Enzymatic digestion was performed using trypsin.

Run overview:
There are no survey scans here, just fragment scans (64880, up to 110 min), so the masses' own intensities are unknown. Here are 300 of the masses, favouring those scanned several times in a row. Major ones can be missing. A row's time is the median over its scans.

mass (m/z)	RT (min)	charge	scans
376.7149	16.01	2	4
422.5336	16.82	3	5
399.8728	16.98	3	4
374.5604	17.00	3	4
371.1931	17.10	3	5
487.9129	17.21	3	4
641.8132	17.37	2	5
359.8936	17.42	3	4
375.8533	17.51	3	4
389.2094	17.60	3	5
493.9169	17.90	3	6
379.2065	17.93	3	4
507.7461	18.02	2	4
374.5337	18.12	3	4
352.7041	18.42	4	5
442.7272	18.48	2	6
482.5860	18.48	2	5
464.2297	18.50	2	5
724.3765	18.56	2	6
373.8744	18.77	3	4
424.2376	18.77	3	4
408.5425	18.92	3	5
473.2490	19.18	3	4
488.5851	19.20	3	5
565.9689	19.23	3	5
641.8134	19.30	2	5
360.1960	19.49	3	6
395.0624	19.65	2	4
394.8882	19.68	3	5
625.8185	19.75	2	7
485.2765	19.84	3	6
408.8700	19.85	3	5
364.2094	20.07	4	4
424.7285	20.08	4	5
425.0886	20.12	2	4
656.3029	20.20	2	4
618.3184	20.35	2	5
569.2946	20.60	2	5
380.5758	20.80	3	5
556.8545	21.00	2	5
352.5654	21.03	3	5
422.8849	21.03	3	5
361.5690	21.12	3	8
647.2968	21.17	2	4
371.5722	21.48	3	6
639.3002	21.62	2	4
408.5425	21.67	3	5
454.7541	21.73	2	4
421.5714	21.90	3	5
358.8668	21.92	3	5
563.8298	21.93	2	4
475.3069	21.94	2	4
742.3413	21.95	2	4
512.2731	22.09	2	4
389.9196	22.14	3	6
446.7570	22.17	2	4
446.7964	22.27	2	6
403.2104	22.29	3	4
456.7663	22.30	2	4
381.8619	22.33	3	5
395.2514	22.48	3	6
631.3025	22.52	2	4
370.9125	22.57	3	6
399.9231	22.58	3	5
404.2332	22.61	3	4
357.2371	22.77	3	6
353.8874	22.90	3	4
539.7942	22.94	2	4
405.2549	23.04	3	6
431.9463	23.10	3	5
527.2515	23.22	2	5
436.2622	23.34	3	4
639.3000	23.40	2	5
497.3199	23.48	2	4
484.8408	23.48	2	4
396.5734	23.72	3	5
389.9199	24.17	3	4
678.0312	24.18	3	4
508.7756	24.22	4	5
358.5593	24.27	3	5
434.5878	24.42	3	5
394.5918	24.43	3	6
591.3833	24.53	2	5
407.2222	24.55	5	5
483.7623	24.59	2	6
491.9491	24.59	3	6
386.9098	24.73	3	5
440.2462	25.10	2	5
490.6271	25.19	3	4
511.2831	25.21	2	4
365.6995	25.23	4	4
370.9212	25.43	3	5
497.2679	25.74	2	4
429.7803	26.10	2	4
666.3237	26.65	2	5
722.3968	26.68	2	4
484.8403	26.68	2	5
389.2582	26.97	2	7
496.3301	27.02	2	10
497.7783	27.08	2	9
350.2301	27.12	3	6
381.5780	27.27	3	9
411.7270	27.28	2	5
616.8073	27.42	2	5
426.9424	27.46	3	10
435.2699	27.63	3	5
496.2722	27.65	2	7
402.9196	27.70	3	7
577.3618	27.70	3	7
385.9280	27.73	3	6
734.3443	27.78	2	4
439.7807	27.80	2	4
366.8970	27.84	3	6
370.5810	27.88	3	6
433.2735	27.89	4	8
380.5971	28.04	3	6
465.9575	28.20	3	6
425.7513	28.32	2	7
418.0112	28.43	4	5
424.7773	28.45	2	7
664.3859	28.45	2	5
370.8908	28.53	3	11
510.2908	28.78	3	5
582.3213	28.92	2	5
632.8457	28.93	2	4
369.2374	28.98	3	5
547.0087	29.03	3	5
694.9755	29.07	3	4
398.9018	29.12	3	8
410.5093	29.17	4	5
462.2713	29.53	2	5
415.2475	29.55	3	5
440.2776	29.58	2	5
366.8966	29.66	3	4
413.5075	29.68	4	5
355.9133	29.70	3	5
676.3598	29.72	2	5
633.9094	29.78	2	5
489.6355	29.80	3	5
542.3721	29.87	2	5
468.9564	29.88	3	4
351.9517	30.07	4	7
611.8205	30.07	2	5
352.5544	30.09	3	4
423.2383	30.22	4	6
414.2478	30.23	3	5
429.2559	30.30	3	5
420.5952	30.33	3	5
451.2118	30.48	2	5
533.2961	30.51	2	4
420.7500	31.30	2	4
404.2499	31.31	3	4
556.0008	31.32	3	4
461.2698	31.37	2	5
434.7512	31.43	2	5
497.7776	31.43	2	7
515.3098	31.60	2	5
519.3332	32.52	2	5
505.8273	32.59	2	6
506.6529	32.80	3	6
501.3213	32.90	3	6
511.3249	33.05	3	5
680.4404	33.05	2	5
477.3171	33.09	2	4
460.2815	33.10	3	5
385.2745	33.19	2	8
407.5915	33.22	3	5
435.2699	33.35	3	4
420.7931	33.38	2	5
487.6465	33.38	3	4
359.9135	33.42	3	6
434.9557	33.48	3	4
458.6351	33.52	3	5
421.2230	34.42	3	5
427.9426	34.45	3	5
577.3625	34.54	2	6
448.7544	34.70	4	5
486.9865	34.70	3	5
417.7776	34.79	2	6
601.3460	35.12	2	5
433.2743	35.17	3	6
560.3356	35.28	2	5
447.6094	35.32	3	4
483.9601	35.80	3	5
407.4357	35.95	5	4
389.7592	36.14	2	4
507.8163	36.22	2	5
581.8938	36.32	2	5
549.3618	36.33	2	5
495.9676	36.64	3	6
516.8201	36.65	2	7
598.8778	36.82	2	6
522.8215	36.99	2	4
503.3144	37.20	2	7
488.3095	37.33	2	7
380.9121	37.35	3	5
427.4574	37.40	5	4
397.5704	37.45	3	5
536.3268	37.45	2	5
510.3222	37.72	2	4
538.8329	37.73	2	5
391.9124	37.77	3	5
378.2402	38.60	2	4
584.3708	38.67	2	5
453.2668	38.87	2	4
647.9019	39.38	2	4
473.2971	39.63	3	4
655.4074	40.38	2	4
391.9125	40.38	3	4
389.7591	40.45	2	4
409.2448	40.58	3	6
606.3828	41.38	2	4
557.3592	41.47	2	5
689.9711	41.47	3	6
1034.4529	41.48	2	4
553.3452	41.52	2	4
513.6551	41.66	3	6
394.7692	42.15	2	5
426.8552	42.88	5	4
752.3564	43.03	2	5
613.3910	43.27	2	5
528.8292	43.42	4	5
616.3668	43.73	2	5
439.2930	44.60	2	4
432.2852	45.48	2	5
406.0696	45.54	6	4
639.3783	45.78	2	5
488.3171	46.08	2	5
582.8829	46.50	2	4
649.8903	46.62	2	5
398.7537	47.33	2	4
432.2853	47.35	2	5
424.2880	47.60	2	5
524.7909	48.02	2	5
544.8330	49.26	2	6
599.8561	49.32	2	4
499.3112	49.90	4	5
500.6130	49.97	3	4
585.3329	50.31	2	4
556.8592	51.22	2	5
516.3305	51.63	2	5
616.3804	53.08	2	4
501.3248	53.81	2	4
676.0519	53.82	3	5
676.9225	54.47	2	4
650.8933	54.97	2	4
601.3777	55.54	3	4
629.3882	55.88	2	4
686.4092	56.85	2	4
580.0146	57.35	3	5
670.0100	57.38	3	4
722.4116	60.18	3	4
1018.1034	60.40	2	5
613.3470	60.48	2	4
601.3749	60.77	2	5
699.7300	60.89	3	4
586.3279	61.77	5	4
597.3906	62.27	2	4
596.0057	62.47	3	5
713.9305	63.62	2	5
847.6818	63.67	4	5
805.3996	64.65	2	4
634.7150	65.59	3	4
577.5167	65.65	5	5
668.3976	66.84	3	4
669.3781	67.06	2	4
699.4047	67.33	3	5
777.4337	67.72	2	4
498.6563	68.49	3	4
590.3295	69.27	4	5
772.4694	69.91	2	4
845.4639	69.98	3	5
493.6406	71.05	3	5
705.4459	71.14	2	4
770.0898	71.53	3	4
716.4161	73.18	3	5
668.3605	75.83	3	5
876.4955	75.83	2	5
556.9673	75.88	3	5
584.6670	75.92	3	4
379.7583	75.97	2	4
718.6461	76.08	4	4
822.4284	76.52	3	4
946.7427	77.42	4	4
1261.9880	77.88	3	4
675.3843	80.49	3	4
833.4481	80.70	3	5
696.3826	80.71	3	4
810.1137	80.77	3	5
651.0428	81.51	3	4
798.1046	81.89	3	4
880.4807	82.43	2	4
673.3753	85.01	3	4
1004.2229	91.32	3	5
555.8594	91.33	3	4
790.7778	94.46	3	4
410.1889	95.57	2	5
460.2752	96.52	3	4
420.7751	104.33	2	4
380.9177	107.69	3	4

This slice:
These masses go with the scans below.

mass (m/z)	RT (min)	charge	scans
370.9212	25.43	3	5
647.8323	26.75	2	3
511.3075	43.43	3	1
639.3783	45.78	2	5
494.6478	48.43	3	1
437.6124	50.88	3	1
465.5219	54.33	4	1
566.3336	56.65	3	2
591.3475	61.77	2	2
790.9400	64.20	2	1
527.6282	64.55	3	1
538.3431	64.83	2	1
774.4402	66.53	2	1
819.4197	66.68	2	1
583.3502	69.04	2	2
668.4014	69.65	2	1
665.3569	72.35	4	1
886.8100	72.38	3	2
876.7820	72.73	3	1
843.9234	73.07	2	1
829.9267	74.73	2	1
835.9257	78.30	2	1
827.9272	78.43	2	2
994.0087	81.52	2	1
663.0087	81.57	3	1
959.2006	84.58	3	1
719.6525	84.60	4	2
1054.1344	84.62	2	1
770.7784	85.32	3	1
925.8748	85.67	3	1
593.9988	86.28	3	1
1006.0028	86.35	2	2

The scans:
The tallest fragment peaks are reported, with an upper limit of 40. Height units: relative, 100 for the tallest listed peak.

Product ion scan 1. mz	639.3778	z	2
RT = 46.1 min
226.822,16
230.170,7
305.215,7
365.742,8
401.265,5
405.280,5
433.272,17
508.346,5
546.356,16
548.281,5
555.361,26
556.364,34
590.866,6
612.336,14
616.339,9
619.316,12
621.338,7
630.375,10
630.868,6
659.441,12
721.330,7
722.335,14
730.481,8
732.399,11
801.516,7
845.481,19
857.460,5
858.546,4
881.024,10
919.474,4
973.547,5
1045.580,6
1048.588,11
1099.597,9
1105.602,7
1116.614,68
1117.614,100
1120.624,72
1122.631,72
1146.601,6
Match: [TMTpro]-QLIAAGASSR [99%]
Ions assigned:
548.281 → y6
619.316 → y7
732.399 → y8
845.481 → y9
433.272 → b1
546.356 → b2
659.441 → b3
730.481 → b4
801.516 → b5
858.546 → b6
405.280 → a1
630.375 → precursor-H2O++
630.868 → precursor-NH3++
305.215 → whole tag

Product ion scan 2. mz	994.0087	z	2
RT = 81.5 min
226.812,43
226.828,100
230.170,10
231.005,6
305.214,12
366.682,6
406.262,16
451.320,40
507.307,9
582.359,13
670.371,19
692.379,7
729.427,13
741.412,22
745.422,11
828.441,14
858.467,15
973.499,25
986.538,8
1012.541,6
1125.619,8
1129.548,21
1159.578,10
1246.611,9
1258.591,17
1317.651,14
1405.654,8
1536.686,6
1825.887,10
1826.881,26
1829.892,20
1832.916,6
Match: [TMTpro]-TTYASWDEFMK[TMTpro] [99%]
Ions assigned:
451.320 → y1
582.359 → y2
729.427 → y3
858.467 → y4
973.499 → y5
1159.578 → y6
1246.611 → y7
1317.651 → y8
406.262 → b1
507.307 → b2
670.371 → b3
741.412 → b4
828.441 → b5
1129.548 → b7
1258.591 → b8
1405.654 → b9
1536.686 → b10
305.214 → whole tag

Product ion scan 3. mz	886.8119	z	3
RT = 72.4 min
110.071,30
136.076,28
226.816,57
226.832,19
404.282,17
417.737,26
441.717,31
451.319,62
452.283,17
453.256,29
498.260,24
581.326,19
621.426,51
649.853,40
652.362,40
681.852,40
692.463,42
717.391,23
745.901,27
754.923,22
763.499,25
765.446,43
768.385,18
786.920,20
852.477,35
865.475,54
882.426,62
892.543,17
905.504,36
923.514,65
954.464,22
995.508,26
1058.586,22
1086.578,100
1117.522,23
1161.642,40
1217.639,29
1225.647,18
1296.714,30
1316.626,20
Match: [TMTpro]-FEAISAYPIHGM[Oxidation]EEAAGIK[TMTpro] [99%]
Ions assigned:
451.319 → y1
621.426 → y3
692.463 → y4
763.499 → y5
892.543 → y6
1225.647 → y9
681.852 → y10++
786.920 → y12++
452.283 → b1
581.326 → b2
652.362 → b3
765.446 → b4
852.477 → b5
923.514 → b6
1086.578 → b7
1296.714 → b9
717.391 → b10++
745.901 → b11++
1161.642 → y9-CH4SO
649.853 → y10-CH4SO++
754.923 → y12-CH4SO++
995.508 → y16-NH3++
905.504 → b6-H2O
1058.586 → a7
865.475 → precursor-CH4SO+++
110.071 → imm H
136.076 → imm Y
Likely also present: [TMTpro]-YDANNIYLAAQYTQTYNATR (3+, m/z 886.77): b4 768.385, b5 882.426, y8 954.464, y9 1117.522, y11 1316.626

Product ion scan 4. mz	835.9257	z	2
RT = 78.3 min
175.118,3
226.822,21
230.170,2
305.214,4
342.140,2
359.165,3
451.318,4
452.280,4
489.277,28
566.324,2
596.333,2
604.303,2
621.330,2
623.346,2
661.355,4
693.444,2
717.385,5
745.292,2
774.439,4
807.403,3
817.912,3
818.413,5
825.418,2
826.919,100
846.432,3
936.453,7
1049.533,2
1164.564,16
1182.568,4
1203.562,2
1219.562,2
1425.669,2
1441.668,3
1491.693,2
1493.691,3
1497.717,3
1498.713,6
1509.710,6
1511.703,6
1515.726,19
Match: [TMTpro]-FNGW[Oxidation]ELDINSR [90%]
Ions assigned:
175.118 → y1
489.277 → y4
604.303 → y5
717.385 → y6
846.432 → y7
1219.562 → y10
452.280 → b1
566.324 → b2
623.346 → b3
825.418 → b4
1182.568 → b7
359.165 → y3-NH3
807.403 → b4-H2O
936.453 → b5-H2O
1049.533 → b6-H2O
1164.564 → b7-H2O
826.919 → precursor-H2O++
305.214 → whole tag

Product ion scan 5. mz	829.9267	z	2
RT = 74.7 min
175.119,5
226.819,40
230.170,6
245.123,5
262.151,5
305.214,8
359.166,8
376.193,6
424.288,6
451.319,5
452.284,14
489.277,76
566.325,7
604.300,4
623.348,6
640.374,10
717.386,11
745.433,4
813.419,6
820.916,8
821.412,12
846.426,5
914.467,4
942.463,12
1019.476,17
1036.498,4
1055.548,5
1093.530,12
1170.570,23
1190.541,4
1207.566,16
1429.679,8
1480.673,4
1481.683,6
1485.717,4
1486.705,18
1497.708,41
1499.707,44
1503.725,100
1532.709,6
Compared with scan 4, this peptide measures about 12.00 Da lighter. Recurring here: scan 4's b1, b2, b3, y1, y4, y5, y6 and y7. Shifted by that mass: that scan's b4 to 813.419, b7 to 1170.570, y10 to 1207.566.
Match: [TMTpro]-FNGW[Trp->Kynurenin]ELDINSR [90%]
Ions assigned:
175.119 → y1
262.151 → y2
376.193 → y3
489.277 → y4
604.300 → y5
717.386 → y6
846.426 → y7
1036.498 → y8
1093.530 → y9
1207.566 → y10
452.284 → b1
566.325 → b2
623.348 → b3
813.419 → b4
942.463 → b5
1055.548 → b6
1170.570 → b7
245.123 → y2-NH3
359.166 → y3-NH3
1019.476 → y8-NH3
1190.541 → y10-NH3
424.288 → a1
914.467 → a5
820.916 → precursor-H2O++
821.412 → precursor-NH3++
305.214 → whole tag

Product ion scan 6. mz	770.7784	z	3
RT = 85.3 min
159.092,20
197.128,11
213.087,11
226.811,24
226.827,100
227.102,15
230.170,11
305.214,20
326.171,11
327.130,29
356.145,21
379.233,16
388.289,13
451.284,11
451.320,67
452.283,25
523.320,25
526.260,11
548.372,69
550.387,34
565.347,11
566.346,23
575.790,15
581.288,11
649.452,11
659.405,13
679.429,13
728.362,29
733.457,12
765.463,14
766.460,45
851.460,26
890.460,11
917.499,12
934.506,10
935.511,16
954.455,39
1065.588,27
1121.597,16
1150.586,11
Match: [TMTpro]-FDNIGLTPEELQVVK[TMTpro] [90%]
Ions assigned:
451.320 → y1
550.387 → y2
649.452 → y3
452.283 → b1
851.460 → b5
1065.588 → b7
356.145 → int. PEE
305.214 → whole tag

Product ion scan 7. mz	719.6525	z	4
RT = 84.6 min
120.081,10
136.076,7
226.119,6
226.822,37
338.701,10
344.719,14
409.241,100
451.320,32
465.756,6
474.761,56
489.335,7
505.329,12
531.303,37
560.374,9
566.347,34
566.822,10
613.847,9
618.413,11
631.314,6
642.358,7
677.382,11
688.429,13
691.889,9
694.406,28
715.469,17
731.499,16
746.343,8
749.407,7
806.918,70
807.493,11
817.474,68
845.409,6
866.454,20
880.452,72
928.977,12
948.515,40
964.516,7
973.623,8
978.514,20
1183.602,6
Match: [TMTpro]-SLPIPNHYGVDDFPVIIQDK[TMTpro] [99%]
Ions assigned:
451.320 → y1
566.347 → y2
694.406 → y3
807.493 → y4
505.329 → b2
715.469 → b4
613.847 → b8++
642.358 → b9++
691.889 → b10++
749.407 → b11++
806.918 → b12++
880.452 → b13++
928.977 → b14++
978.514 → b15++
677.382 → y3-NH3
338.701 → y3-H2O++
120.081 → imm F
136.076 → imm Y

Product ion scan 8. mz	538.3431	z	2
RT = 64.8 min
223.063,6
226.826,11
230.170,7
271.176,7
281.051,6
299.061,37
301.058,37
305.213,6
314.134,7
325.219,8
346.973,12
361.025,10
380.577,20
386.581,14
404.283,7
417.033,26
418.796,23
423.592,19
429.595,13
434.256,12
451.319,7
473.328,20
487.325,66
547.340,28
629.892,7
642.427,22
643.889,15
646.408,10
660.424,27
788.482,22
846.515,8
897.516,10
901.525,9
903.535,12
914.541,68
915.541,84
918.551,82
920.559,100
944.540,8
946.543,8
Match: [TMTpro]-ELVAAIR [90%]
Ions assigned:
642.427 → y6
434.256 → b1
547.340 → b2
646.408 → b3
788.482 → b5
271.176 → y2-NH3
305.213 → whole tag

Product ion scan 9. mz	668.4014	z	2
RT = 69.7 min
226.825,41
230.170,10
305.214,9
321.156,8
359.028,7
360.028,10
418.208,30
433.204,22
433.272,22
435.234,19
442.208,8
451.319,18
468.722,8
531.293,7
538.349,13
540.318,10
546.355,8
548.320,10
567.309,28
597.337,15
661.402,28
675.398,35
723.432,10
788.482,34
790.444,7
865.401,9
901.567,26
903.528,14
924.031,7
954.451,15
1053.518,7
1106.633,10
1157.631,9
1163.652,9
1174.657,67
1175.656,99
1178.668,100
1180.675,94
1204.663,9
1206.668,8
Match: [TMTpro]-QIEILPYR [99%]
Ions assigned:
435.234 → y3
548.320 → y4
661.402 → y5
790.444 → y6
903.528 → y7
433.272 → b1
546.355 → b2
675.398 → b3
788.482 → b4
901.567 → b5
321.156 → y2-NH3
418.208 → y3-NH3
531.293 → y4-NH3
305.214 → whole tag

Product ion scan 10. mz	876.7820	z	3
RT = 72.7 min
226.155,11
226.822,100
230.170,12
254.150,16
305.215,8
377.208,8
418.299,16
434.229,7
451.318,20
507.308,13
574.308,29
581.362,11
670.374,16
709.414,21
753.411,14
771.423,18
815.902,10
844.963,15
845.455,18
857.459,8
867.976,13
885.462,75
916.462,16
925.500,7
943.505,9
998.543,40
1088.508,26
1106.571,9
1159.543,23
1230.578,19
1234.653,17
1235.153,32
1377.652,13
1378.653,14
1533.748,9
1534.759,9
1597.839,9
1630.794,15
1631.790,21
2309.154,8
Match: [TMTpro]-TTYTNIPGVFAAGDVQDHVYR [99%]
Ions assigned:
574.308 → y4
916.462 → y7
1088.508 → y9
1159.543 → y10
1230.578 → y11
1377.652 → y12
1533.748 → y14
1630.794 → y15
815.902 → y15++
507.308 → b2
670.374 → b3
771.423 → b4
885.462 → b5
998.543 → b6
1597.839 → b13
753.411 → b4-H2O
1234.653 → b9-NH3
254.150 → int. PGV
305.215 → whole tag
1378.653 → y12 isotope
1534.759 → y14 isotope
1631.790 → y15 isotope

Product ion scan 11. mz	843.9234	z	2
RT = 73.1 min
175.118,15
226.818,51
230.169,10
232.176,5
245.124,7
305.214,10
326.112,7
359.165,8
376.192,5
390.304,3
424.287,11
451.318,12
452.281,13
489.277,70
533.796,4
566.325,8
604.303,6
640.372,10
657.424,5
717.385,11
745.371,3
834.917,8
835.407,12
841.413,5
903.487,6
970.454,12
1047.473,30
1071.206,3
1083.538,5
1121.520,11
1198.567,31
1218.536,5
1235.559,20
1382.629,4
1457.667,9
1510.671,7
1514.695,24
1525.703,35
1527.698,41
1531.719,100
Relative to scan 4, the neutral mass is about 16.00 Da heavier. The peaks in common include that scan's b1, b2, y1, y4, y5 and y6. Moved by the same mass: that scan's b4 to 841.413, b7 to 1198.567, y10 to 1235.559.
Match: [TMTpro]-FNGW[Dioxidation]ELDINSR [90%]
Ions assigned:
175.118 → y1
376.192 → y3
489.277 → y4
604.303 → y5
717.385 → y6
1121.520 → y9
1235.559 → y10
452.281 → b1
566.325 → b2
841.413 → b4
970.454 → b5
1083.538 → b6
1198.567 → b7
245.124 → y2-NH3
359.165 → y3-NH3
1047.473 → y8-NH3
1218.536 → y10-NH3
424.287 → a1
834.917 → precursor-H2O++
835.407 → precursor-NH3++
305.214 → whole tag

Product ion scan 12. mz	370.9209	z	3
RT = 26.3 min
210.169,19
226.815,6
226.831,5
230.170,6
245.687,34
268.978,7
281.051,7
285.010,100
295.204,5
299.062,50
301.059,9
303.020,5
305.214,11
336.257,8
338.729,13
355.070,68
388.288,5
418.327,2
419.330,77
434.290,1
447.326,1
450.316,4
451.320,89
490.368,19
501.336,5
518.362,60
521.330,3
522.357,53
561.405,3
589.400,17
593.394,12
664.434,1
Match: no reliable match

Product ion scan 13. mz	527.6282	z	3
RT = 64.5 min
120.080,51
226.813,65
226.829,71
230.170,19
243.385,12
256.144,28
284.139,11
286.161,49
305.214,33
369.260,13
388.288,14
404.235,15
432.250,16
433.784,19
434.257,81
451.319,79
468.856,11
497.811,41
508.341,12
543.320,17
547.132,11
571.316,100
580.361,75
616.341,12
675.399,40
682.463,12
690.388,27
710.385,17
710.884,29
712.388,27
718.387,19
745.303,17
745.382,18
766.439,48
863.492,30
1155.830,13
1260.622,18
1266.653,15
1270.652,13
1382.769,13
Match: [TMTpro]-EHFPWEK[TMTpro] [99%]
Ions assigned:
451.319 → y1
580.361 → y2
766.439 → y3
863.492 → y4
432.250 → y4++
434.257 → b1
571.316 → b2
286.161 → b2++
718.387 → b3
543.320 → a2
690.388 → a3
256.144 → int. PW-CO
284.139 → int. PW
120.080 → imm F
305.214 → whole tag

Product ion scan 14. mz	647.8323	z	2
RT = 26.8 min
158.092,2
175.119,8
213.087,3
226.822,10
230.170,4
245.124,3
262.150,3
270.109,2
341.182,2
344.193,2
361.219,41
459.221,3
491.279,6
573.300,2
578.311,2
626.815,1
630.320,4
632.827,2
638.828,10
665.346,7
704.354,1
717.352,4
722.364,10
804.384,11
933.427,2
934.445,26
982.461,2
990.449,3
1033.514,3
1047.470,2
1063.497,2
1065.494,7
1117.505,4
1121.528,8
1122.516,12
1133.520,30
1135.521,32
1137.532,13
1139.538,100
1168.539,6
Match: [TMTpro]-GESSGPDVSR [99%]
Ions assigned:
175.119 → y1
262.150 → y2
361.219 → y3
573.300 → y5
630.320 → y6
717.352 → y7
804.384 → y8
933.427 → y9
491.279 → b2
578.311 → b3
665.346 → b4
722.364 → b5
934.445 → b7
1033.514 → b8
158.092 → y1-NH3
245.124 → y2-NH3
344.193 → y3-NH3
459.221 → y4-NH3
704.354 → b5-H2O
638.828 → precursor-H2O++
270.109 → int. GPD

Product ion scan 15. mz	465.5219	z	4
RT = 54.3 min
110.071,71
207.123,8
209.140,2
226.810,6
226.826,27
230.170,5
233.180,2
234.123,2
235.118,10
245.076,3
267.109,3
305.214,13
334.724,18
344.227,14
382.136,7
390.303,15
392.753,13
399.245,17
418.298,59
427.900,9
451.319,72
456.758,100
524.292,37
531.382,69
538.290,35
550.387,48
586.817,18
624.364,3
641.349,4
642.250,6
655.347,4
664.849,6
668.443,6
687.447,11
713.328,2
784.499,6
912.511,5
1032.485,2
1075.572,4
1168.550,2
Match: [TMTpro]-ILHEDYPHVK[TMTpro] [99%]
Ions assigned:
451.319 → y1
550.387 → y2
687.447 → y3
344.227 → y3++
784.499 → y4
392.753 → y4++
664.849 → y8++
418.298 → b1
531.382 → b2
668.443 → b3
334.724 → b3++
399.245 → b4++
912.511 → b5
456.758 → b5++
1075.572 → b6
538.290 → b6++
586.817 → b7++
655.347 → b8++
390.303 → a1
207.123 → int. PH-CO
235.118 → int. PH
245.076 → int. ED
267.109 → int. HE
382.136 → int. HED
110.071 → imm H
305.214 → whole tag

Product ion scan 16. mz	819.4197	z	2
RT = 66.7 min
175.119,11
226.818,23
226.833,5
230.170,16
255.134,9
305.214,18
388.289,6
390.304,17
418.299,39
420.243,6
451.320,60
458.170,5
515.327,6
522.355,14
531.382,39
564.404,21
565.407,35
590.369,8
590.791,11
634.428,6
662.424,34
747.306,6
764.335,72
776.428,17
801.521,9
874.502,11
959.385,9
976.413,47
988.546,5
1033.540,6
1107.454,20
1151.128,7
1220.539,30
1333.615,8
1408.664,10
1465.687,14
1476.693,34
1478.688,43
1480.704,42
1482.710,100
Match: [TMTpro]-LLMPDNMSQER [99%]
Ions assigned:
175.119 → y1
764.335 → y6
976.413 → y8
1107.454 → y9
1220.539 → y10
418.299 → b1
531.382 → b2
662.424 → b3
874.502 → b5
988.546 → b6
747.306 → y6-NH3
959.385 → y8-NH3
390.304 → a1
634.428 → a3
458.170 → int. MPDN
305.214 → whole tag

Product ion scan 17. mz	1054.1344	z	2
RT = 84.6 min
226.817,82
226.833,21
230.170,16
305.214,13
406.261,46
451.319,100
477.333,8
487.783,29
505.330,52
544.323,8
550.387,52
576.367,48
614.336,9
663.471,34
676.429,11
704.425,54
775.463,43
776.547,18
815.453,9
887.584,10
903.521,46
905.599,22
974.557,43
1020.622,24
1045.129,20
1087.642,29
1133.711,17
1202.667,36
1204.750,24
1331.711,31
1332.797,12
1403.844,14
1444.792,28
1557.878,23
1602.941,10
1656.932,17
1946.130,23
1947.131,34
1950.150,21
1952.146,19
Match: [TMTpro]-TVAQAQALDELLVK[TMTpro] [99%]
Ions assigned:
451.319 → y1
550.387 → y2
663.471 → y3
905.599 → y5
1020.622 → y6
1133.711 → y7
1204.750 → y8
1332.797 → y9
1403.844 → y10
1602.941 → y12
406.261 → b1
505.330 → b2
576.367 → b3
704.425 → b4
775.463 → b5
903.521 → b6
974.557 → b7
1087.642 → b8
1202.667 → b9
1331.711 → b10
1444.792 → b11
1557.878 → b12
1656.932 → b13
887.584 → y5-H2O
477.333 → a2
676.429 → a4
1045.129 → precursor-H2O++
305.214 → whole tag

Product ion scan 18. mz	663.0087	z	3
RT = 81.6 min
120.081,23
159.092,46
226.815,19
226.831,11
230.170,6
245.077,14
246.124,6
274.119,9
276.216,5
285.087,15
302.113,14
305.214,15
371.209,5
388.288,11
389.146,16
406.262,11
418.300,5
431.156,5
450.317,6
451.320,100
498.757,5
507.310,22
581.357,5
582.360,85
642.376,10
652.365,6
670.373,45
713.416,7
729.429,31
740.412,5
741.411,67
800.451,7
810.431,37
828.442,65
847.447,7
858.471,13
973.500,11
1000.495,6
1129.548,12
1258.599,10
Same neutral mass as scan 2, at another charge and at about the same time. Recurring here: scan 2's b5, b7, b8, y1, y2, y3, y4 and y5.
Match: [TMTpro]-TTYASWDEFMK[TMTpro] [99%]
Ions assigned:
451.320 → y1
582.360 → y2
729.429 → y3
858.471 → y4
973.500 → y5
406.262 → b1
507.310 → b2
670.373 → b3
741.411 → b4
828.442 → b5
1129.548 → b7
1258.599 → b8
652.365 → b3-H2O
810.431 → b5-H2O
642.376 → a3
713.416 → a4
800.451 → a5
245.077 → int. DE
246.124 → int. SW-CO
274.119 → int. SW
302.113 → int. WD
389.146 → int. SWD
431.156 → int. WDE
120.081 → imm F
159.092 → imm W
305.214 → whole tag

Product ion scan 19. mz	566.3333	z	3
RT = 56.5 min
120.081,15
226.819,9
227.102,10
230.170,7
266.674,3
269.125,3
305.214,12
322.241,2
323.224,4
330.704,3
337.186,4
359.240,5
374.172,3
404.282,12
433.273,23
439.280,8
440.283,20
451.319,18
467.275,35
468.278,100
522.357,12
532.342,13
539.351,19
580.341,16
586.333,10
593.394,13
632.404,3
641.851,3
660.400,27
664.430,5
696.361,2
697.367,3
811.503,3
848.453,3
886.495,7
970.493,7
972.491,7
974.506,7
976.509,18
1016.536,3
Match: [TMTpro]-VQQPEFAAAK[TMTpro] [99%]
Ions assigned:
451.319 → y1
522.357 → y2
593.394 → y3
664.430 → y4
811.503 → y5
404.282 → b1
532.342 → b2
660.400 → b3
886.495 → b5
1016.536 → b6-NH3
632.404 → a3
374.172 → int. PEF
120.081 → imm F
305.214 → whole tag

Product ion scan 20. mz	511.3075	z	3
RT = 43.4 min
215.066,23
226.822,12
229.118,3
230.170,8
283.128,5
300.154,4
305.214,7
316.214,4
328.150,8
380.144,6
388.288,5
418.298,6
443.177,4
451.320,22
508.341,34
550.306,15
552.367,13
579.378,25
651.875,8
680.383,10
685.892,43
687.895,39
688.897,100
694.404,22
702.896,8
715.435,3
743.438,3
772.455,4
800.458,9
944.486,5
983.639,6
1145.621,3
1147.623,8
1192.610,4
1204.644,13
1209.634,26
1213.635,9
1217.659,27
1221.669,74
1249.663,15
Match: [TMTpro]-LGREGYTK[TMTpro] [90%]
Ions assigned:
451.320 → y1
552.367 → y2
715.435 → y3
772.455 → y4
418.298 → b1
316.214 → b3++
743.438 → b4-NH3
800.458 → b5-NH3
305.214 → whole tag

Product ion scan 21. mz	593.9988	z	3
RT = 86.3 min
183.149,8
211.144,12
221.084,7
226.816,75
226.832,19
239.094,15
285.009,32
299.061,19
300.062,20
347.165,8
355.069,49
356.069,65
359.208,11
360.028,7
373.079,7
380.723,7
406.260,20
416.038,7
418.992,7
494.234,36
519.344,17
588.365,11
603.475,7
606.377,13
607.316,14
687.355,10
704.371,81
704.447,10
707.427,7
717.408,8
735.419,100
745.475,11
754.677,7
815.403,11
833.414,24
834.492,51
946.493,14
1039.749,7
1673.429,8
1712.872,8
Match: [TMTpro]-TISEVIEPIFGDR [99%]
Ions assigned:
347.165 → y3
494.234 → y4
607.316 → y5
704.371 → y6
833.414 → y7
946.493 → y8
406.260 → b1
519.344 → b2
606.377 → b3
735.419 → b4
834.492 → b5
815.403 → y7-H2O
588.365 → b3-H2O
717.408 → b4-H2O
707.427 → a4
183.149 → int. PI-CO
211.144 → int. PI

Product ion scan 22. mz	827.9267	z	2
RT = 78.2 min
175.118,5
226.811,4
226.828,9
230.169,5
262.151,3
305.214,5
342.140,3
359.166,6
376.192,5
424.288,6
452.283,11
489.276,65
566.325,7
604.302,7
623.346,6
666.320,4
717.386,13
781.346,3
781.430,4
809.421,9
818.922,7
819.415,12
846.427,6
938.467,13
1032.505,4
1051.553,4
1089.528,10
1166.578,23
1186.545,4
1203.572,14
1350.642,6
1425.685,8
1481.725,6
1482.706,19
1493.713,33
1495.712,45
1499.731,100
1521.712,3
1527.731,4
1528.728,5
Relative to scan 5, this peptide measures about 4.00 Da lighter. The peaks in common include scan 5's b3, y1, y2, y3, y4, y5, y6 and y7. Shifted by that mass: that scan's b4 to 809.421, b5 to 938.467, b6 to 1051.553, b7 to 1166.578, y8 to 1032.505.
Match: [TMTpro]-FNGWELDINSR [99%]
Ions assigned:
175.118 → y1
262.151 → y2
376.192 → y3
489.276 → y4
604.302 → y5
717.386 → y6
846.427 → y7
1032.505 → y8
1089.528 → y9
1203.572 → y10
452.283 → b1
566.325 → b2
623.346 → b3
809.421 → b4
938.467 → b5
1051.553 → b6
1166.578 → b7
359.166 → y3-NH3
1186.545 → y10-NH3
424.288 → a1
781.430 → a4
818.922 → precursor-H2O++
819.415 → precursor-NH3++
305.214 → whole tag

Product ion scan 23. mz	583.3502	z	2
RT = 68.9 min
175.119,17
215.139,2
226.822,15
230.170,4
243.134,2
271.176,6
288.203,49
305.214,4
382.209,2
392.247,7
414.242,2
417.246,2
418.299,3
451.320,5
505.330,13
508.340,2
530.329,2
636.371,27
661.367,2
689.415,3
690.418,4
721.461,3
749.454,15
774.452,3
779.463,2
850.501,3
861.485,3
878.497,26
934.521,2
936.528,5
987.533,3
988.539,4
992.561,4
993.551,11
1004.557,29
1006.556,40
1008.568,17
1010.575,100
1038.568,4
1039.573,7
Match: [TMTpro]-SIMIEIR [99%]
Ions assigned:
175.119 → y1
288.203 → y2
417.246 → y3
530.329 → y4
661.367 → y5
774.452 → y6
392.247 → b1
505.330 → b2
636.371 → b3
749.454 → b4
878.497 → b5
271.176 → y2-NH3
721.461 → a4
850.501 → a5
305.214 → whole tag

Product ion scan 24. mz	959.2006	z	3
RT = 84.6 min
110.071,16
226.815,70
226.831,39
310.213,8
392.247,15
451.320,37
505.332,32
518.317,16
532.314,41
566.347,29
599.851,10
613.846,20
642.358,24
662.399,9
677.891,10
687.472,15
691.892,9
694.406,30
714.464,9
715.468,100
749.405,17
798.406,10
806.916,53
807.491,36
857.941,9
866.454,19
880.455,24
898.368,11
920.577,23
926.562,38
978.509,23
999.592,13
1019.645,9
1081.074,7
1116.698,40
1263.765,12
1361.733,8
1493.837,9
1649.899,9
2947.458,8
Same neutral mass as scan 7, in a different charge state and at about the same time. Recurring here: that scan's b11++, b12++, b13++, b15++, y1, y2, y3 and y4.
Match: [TMTpro]-SLPIPNHYGVDDFPVIIQDK[TMTpro] [99%]
Ions assigned:
451.320 → y1
566.347 → y2
694.406 → y3
807.491 → y4
920.577 → y5
1019.645 → y6
1116.698 → y7
1263.765 → y8
1649.899 → y12
1081.074 → y16++
392.247 → b1
505.332 → b2
715.468 → b4
926.562 → b6
532.314 → b7++
613.846 → b8++
642.358 → b9++
691.892 → b10++
749.405 → b11++
806.916 → b12++
880.455 → b13++
978.509 → b15++
798.406 → b12-NH3++
687.472 → a4
310.213 → int. PVI
110.071 → imm H

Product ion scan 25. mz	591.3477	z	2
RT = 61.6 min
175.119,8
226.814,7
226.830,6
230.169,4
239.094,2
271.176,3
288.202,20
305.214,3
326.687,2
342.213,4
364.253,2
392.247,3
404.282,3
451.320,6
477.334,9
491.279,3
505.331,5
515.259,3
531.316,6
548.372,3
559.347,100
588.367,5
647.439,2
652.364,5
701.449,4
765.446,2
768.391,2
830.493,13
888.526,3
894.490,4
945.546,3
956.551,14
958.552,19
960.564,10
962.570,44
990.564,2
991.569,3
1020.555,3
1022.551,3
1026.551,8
Compared with scan 23, the neutral mass is about 16.00 Da heavier. Shared peaks include that scan's b1, b2, y1 and y2. Shifted by that mass: scan 23's b3 to 652.364, b4 to 765.446, b5 to 894.490.
Match: [TMTpro]-SIM[Oxidation]IEIR [99%]
Ions assigned:
175.119 → y1
288.202 → y2
392.247 → b1
505.331 → b2
652.364 → b3
765.446 → b4
894.490 → b5
271.176 → y2-NH3
588.367 → b3-CH4SO
701.449 → b4-CH4SO
830.493 → b5-CH4SO
364.253 → a1
477.334 → a2
559.347 → precursor-CH4SO++
305.214 → whole tag

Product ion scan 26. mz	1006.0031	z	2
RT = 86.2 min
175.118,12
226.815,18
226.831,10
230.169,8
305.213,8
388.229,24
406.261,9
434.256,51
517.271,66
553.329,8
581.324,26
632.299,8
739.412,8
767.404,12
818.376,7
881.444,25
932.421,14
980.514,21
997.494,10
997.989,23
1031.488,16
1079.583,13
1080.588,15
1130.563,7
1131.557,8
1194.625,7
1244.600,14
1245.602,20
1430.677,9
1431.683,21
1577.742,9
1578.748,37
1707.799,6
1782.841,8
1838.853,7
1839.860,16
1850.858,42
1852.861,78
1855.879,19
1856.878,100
Match: [TMTpro]-EFWNVVNWDEAAAR [99%]
Ions assigned:
175.118 → y1
388.229 → y4
517.271 → y5
632.299 → y6
818.376 → y7
932.421 → y8
1031.488 → y9
1130.563 → y10
1244.600 → y11
1430.677 → y12
1577.742 → y13
434.256 → b1
581.324 → b2
767.404 → b3
881.444 → b4
980.514 → b5
1079.583 → b6
406.261 → a1
553.329 → a2
739.412 → a3
997.494 → precursor-NH3++
305.213 → whole tag
1080.588 → b6 isotope
1131.557 → y10 isotope
1245.602 → y11 isotope

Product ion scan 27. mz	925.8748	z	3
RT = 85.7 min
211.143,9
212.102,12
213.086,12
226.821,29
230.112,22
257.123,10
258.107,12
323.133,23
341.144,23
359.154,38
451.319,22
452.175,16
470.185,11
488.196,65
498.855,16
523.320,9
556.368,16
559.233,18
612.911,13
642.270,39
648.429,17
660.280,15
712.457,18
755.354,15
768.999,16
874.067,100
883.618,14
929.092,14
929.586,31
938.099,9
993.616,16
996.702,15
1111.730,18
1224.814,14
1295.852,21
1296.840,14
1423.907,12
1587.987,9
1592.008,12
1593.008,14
Match: [Acetyl]-STQEATLQQPLLQAIDLK[TMTpro]K[TMTpro] [99%]
Ions assigned:
451.319 → y1
883.618 → y2
996.702 → y3
498.855 → y3++
1111.730 → y4
556.368 → y4++
1224.814 → y5
612.911 → y5++
1295.852 → y6
648.429 → y6++
1423.907 → y7
712.457 → y7++
768.999 → y8++
874.067 → y10++
938.099 → y11++
359.154 → b3
488.196 → b4
559.233 → b5
660.280 → b6
929.092 → y11-H2O++
929.586 → y11-NH3++
993.616 → y12-NH3++
213.086 → b2-H2O
341.144 → b3-H2O
470.185 → b4-H2O
642.270 → b6-H2O
755.354 → b7-H2O
211.143 → int. PL
212.102 → int. TQ-H2O
230.112 → int. TQ
257.123 → int. QQ
258.107 → int. QE
523.320 → int. PLLQA

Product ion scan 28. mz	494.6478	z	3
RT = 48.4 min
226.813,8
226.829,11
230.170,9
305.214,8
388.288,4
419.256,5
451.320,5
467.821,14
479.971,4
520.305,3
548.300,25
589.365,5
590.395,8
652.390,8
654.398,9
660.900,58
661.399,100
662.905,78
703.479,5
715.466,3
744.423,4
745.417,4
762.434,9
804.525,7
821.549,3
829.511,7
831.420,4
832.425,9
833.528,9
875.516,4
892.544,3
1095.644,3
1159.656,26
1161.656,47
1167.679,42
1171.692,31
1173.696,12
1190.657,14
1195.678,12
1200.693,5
Match: [TMTpro]-NELTLK[TMTpro]R [90%]
Ions assigned:
821.549 → y4
467.821 → y5++
419.256 → b1
548.300 → b2
762.434 → b4
875.516 → b5
590.395 → y2-NH3
703.479 → y3-NH3
804.525 → y4-NH3
744.423 → b4-H2O
520.305 → a2
305.214 → whole tag

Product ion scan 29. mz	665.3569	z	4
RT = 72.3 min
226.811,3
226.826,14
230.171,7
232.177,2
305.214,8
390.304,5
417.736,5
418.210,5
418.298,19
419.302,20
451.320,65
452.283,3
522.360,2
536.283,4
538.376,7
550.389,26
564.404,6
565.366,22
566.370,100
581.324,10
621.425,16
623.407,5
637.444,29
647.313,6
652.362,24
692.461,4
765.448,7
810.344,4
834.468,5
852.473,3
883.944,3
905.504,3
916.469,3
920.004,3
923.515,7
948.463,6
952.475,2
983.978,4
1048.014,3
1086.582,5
Same neutral mass as scan 3, at another charge and at about the same time. Recurring here: that scan's b3, b4, b5, b6, b7, y1, y3 and y4.
Match: [TMTpro]-FEAISAYPIHGM[Oxidation]EEAAGIK[TMTpro] [99%]
Ions assigned:
451.320 → y1
564.404 → y2
621.425 → y3
692.461 → y4
452.283 → b1
581.324 → b2
652.362 → b3
765.448 → b4
852.473 → b5
923.515 → b6
1086.582 → b7
883.944 → b13++
948.463 → b14++
983.978 → b15++
1048.014 → b17++
834.468 → b5-H2O
905.504 → b6-H2O
305.214 → whole tag

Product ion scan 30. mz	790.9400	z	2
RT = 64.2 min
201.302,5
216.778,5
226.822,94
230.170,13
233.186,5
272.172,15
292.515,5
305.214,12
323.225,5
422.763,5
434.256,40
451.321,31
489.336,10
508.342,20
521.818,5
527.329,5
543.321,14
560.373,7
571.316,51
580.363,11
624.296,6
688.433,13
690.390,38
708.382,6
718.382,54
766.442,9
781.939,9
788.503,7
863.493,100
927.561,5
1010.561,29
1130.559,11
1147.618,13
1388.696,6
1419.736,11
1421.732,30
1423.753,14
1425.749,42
The same neutral mass as scan 13, in a different charge state and at about the same time. Shared peaks include that scan's b1, b2, b3, y1, y2, y3 and y4.
Match: [TMTpro]-EHFPWEK[TMTpro] [99%]
Ions assigned:
451.321 → y1
580.363 → y2
766.442 → y3
863.493 → y4
1010.561 → y5
1147.618 → y6
434.256 → b1
571.316 → b2
718.382 → b3
1130.559 → b6
543.321 → a2
690.390 → a3
781.939 → precursor-H2O++
305.214 → whole tag

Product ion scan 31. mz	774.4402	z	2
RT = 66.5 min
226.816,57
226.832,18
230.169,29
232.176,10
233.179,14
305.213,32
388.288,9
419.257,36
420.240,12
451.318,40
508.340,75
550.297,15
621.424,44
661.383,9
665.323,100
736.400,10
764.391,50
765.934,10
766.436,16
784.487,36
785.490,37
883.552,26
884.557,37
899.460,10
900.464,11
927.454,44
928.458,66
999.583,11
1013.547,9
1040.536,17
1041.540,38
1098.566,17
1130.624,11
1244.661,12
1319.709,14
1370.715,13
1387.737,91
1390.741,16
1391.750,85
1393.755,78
Match: [TMTpro]-NMDVYLGK[TMTpro] [99%]
Ions assigned:
451.318 → y1
508.340 → y2
621.424 → y3
784.487 → y4
883.552 → y5
419.257 → b1
550.297 → b2
665.323 → b3
764.391 → b4
927.454 → b5
1040.536 → b6
736.400 → a4
899.460 → a5
305.213 → whole tag
900.464 → a5 isotope

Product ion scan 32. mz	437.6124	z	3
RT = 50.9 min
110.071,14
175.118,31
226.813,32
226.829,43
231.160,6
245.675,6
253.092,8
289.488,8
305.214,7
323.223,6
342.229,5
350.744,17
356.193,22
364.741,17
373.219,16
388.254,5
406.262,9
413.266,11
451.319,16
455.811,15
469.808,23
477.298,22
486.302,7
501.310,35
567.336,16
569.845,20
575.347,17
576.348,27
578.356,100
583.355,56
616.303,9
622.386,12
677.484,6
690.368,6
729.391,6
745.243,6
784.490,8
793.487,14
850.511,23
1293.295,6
Match: [TMTpro]-RGPIPLPTR [99%]
Ions assigned:
175.118 → y1
373.219 → y3
486.302 → y4
583.355 → y5
793.487 → y7
850.511 → y8
231.160 → b1++
364.741 → b4++
413.266 → b5++
469.808 → b6++
356.193 → y3-NH3
501.310 → b2-NH3
305.214 → whole tag

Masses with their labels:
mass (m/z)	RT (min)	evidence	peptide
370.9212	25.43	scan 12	unassigned
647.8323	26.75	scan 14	[TMTpro]-GESSGPDVSR
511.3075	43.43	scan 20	[TMTpro]-LGREGYTK[TMTpro]
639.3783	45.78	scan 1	[TMTpro]-QLIAAGASSR
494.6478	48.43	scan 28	[TMTpro]-NELTLK[TMTpro]R
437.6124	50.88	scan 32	[TMTpro]-RGPIPLPTR
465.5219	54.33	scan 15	[TMTpro]-ILHEDYPHVK[TMTpro]
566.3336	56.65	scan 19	[TMTpro]-VQQPEFAAAK[TMTpro]
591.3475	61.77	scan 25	[TMTpro]-SIM[Oxidation]IEIR
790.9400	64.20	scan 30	[TMTpro]-EHFPWEK[TMTpro]
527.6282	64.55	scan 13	[TMTpro]-EHFPWEK[TMTpro]
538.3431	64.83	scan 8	[TMTpro]-ELVAAIR
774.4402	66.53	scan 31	[TMTpro]-NMDVYLGK[TMTpro]
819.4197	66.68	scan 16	[TMTpro]-LLMPDNMSQER
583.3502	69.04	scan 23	[TMTpro]-SIMIEIR
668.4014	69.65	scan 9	[TMTpro]-QIEILPYR
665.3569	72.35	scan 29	[TMTpro]-FEAISAYPIHGM[Oxidation]EEAAGIK[TMTpro]
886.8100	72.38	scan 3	[TMTpro]-FEAISAYPIHGM[Oxidation]EEAAGIK[TMTpro]
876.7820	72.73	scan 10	[TMTpro]-TTYTNIPGVFAAGDVQDHVYR
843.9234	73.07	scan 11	[TMTpro]-FNGW[Dioxidation]ELDINSR
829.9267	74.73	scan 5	[TMTpro]-FNGW[Trp->Kynurenin]ELDINSR
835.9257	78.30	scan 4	[TMTpro]-FNGW[Oxidation]ELDINSR
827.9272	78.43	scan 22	[TMTpro]-FNGWELDINSR
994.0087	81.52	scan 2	[TMTpro]-TTYASWDEFMK[TMTpro]
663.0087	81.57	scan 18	[TMTpro]-TTYASWDEFMK[TMTpro]
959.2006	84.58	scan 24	[TMTpro]-SLPIPNHYGVDDFPVIIQDK[TMTpro]
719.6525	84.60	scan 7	[TMTpro]-SLPIPNHYGVDDFPVIIQDK[TMTpro]
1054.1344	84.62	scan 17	[TMTpro]-TVAQAQALDELLVK[TMTpro]
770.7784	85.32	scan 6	[TMTpro]-FDNIGLTPEELQVVK[TMTpro]
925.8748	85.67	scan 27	[Acetyl]-STQEATLQQPLLQAIDLK[TMTpro]K[TMTpro]
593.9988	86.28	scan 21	[TMTpro]-TISEVIEPIFGDR
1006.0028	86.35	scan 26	[TMTpro]-EFWNVVNWDEAAAR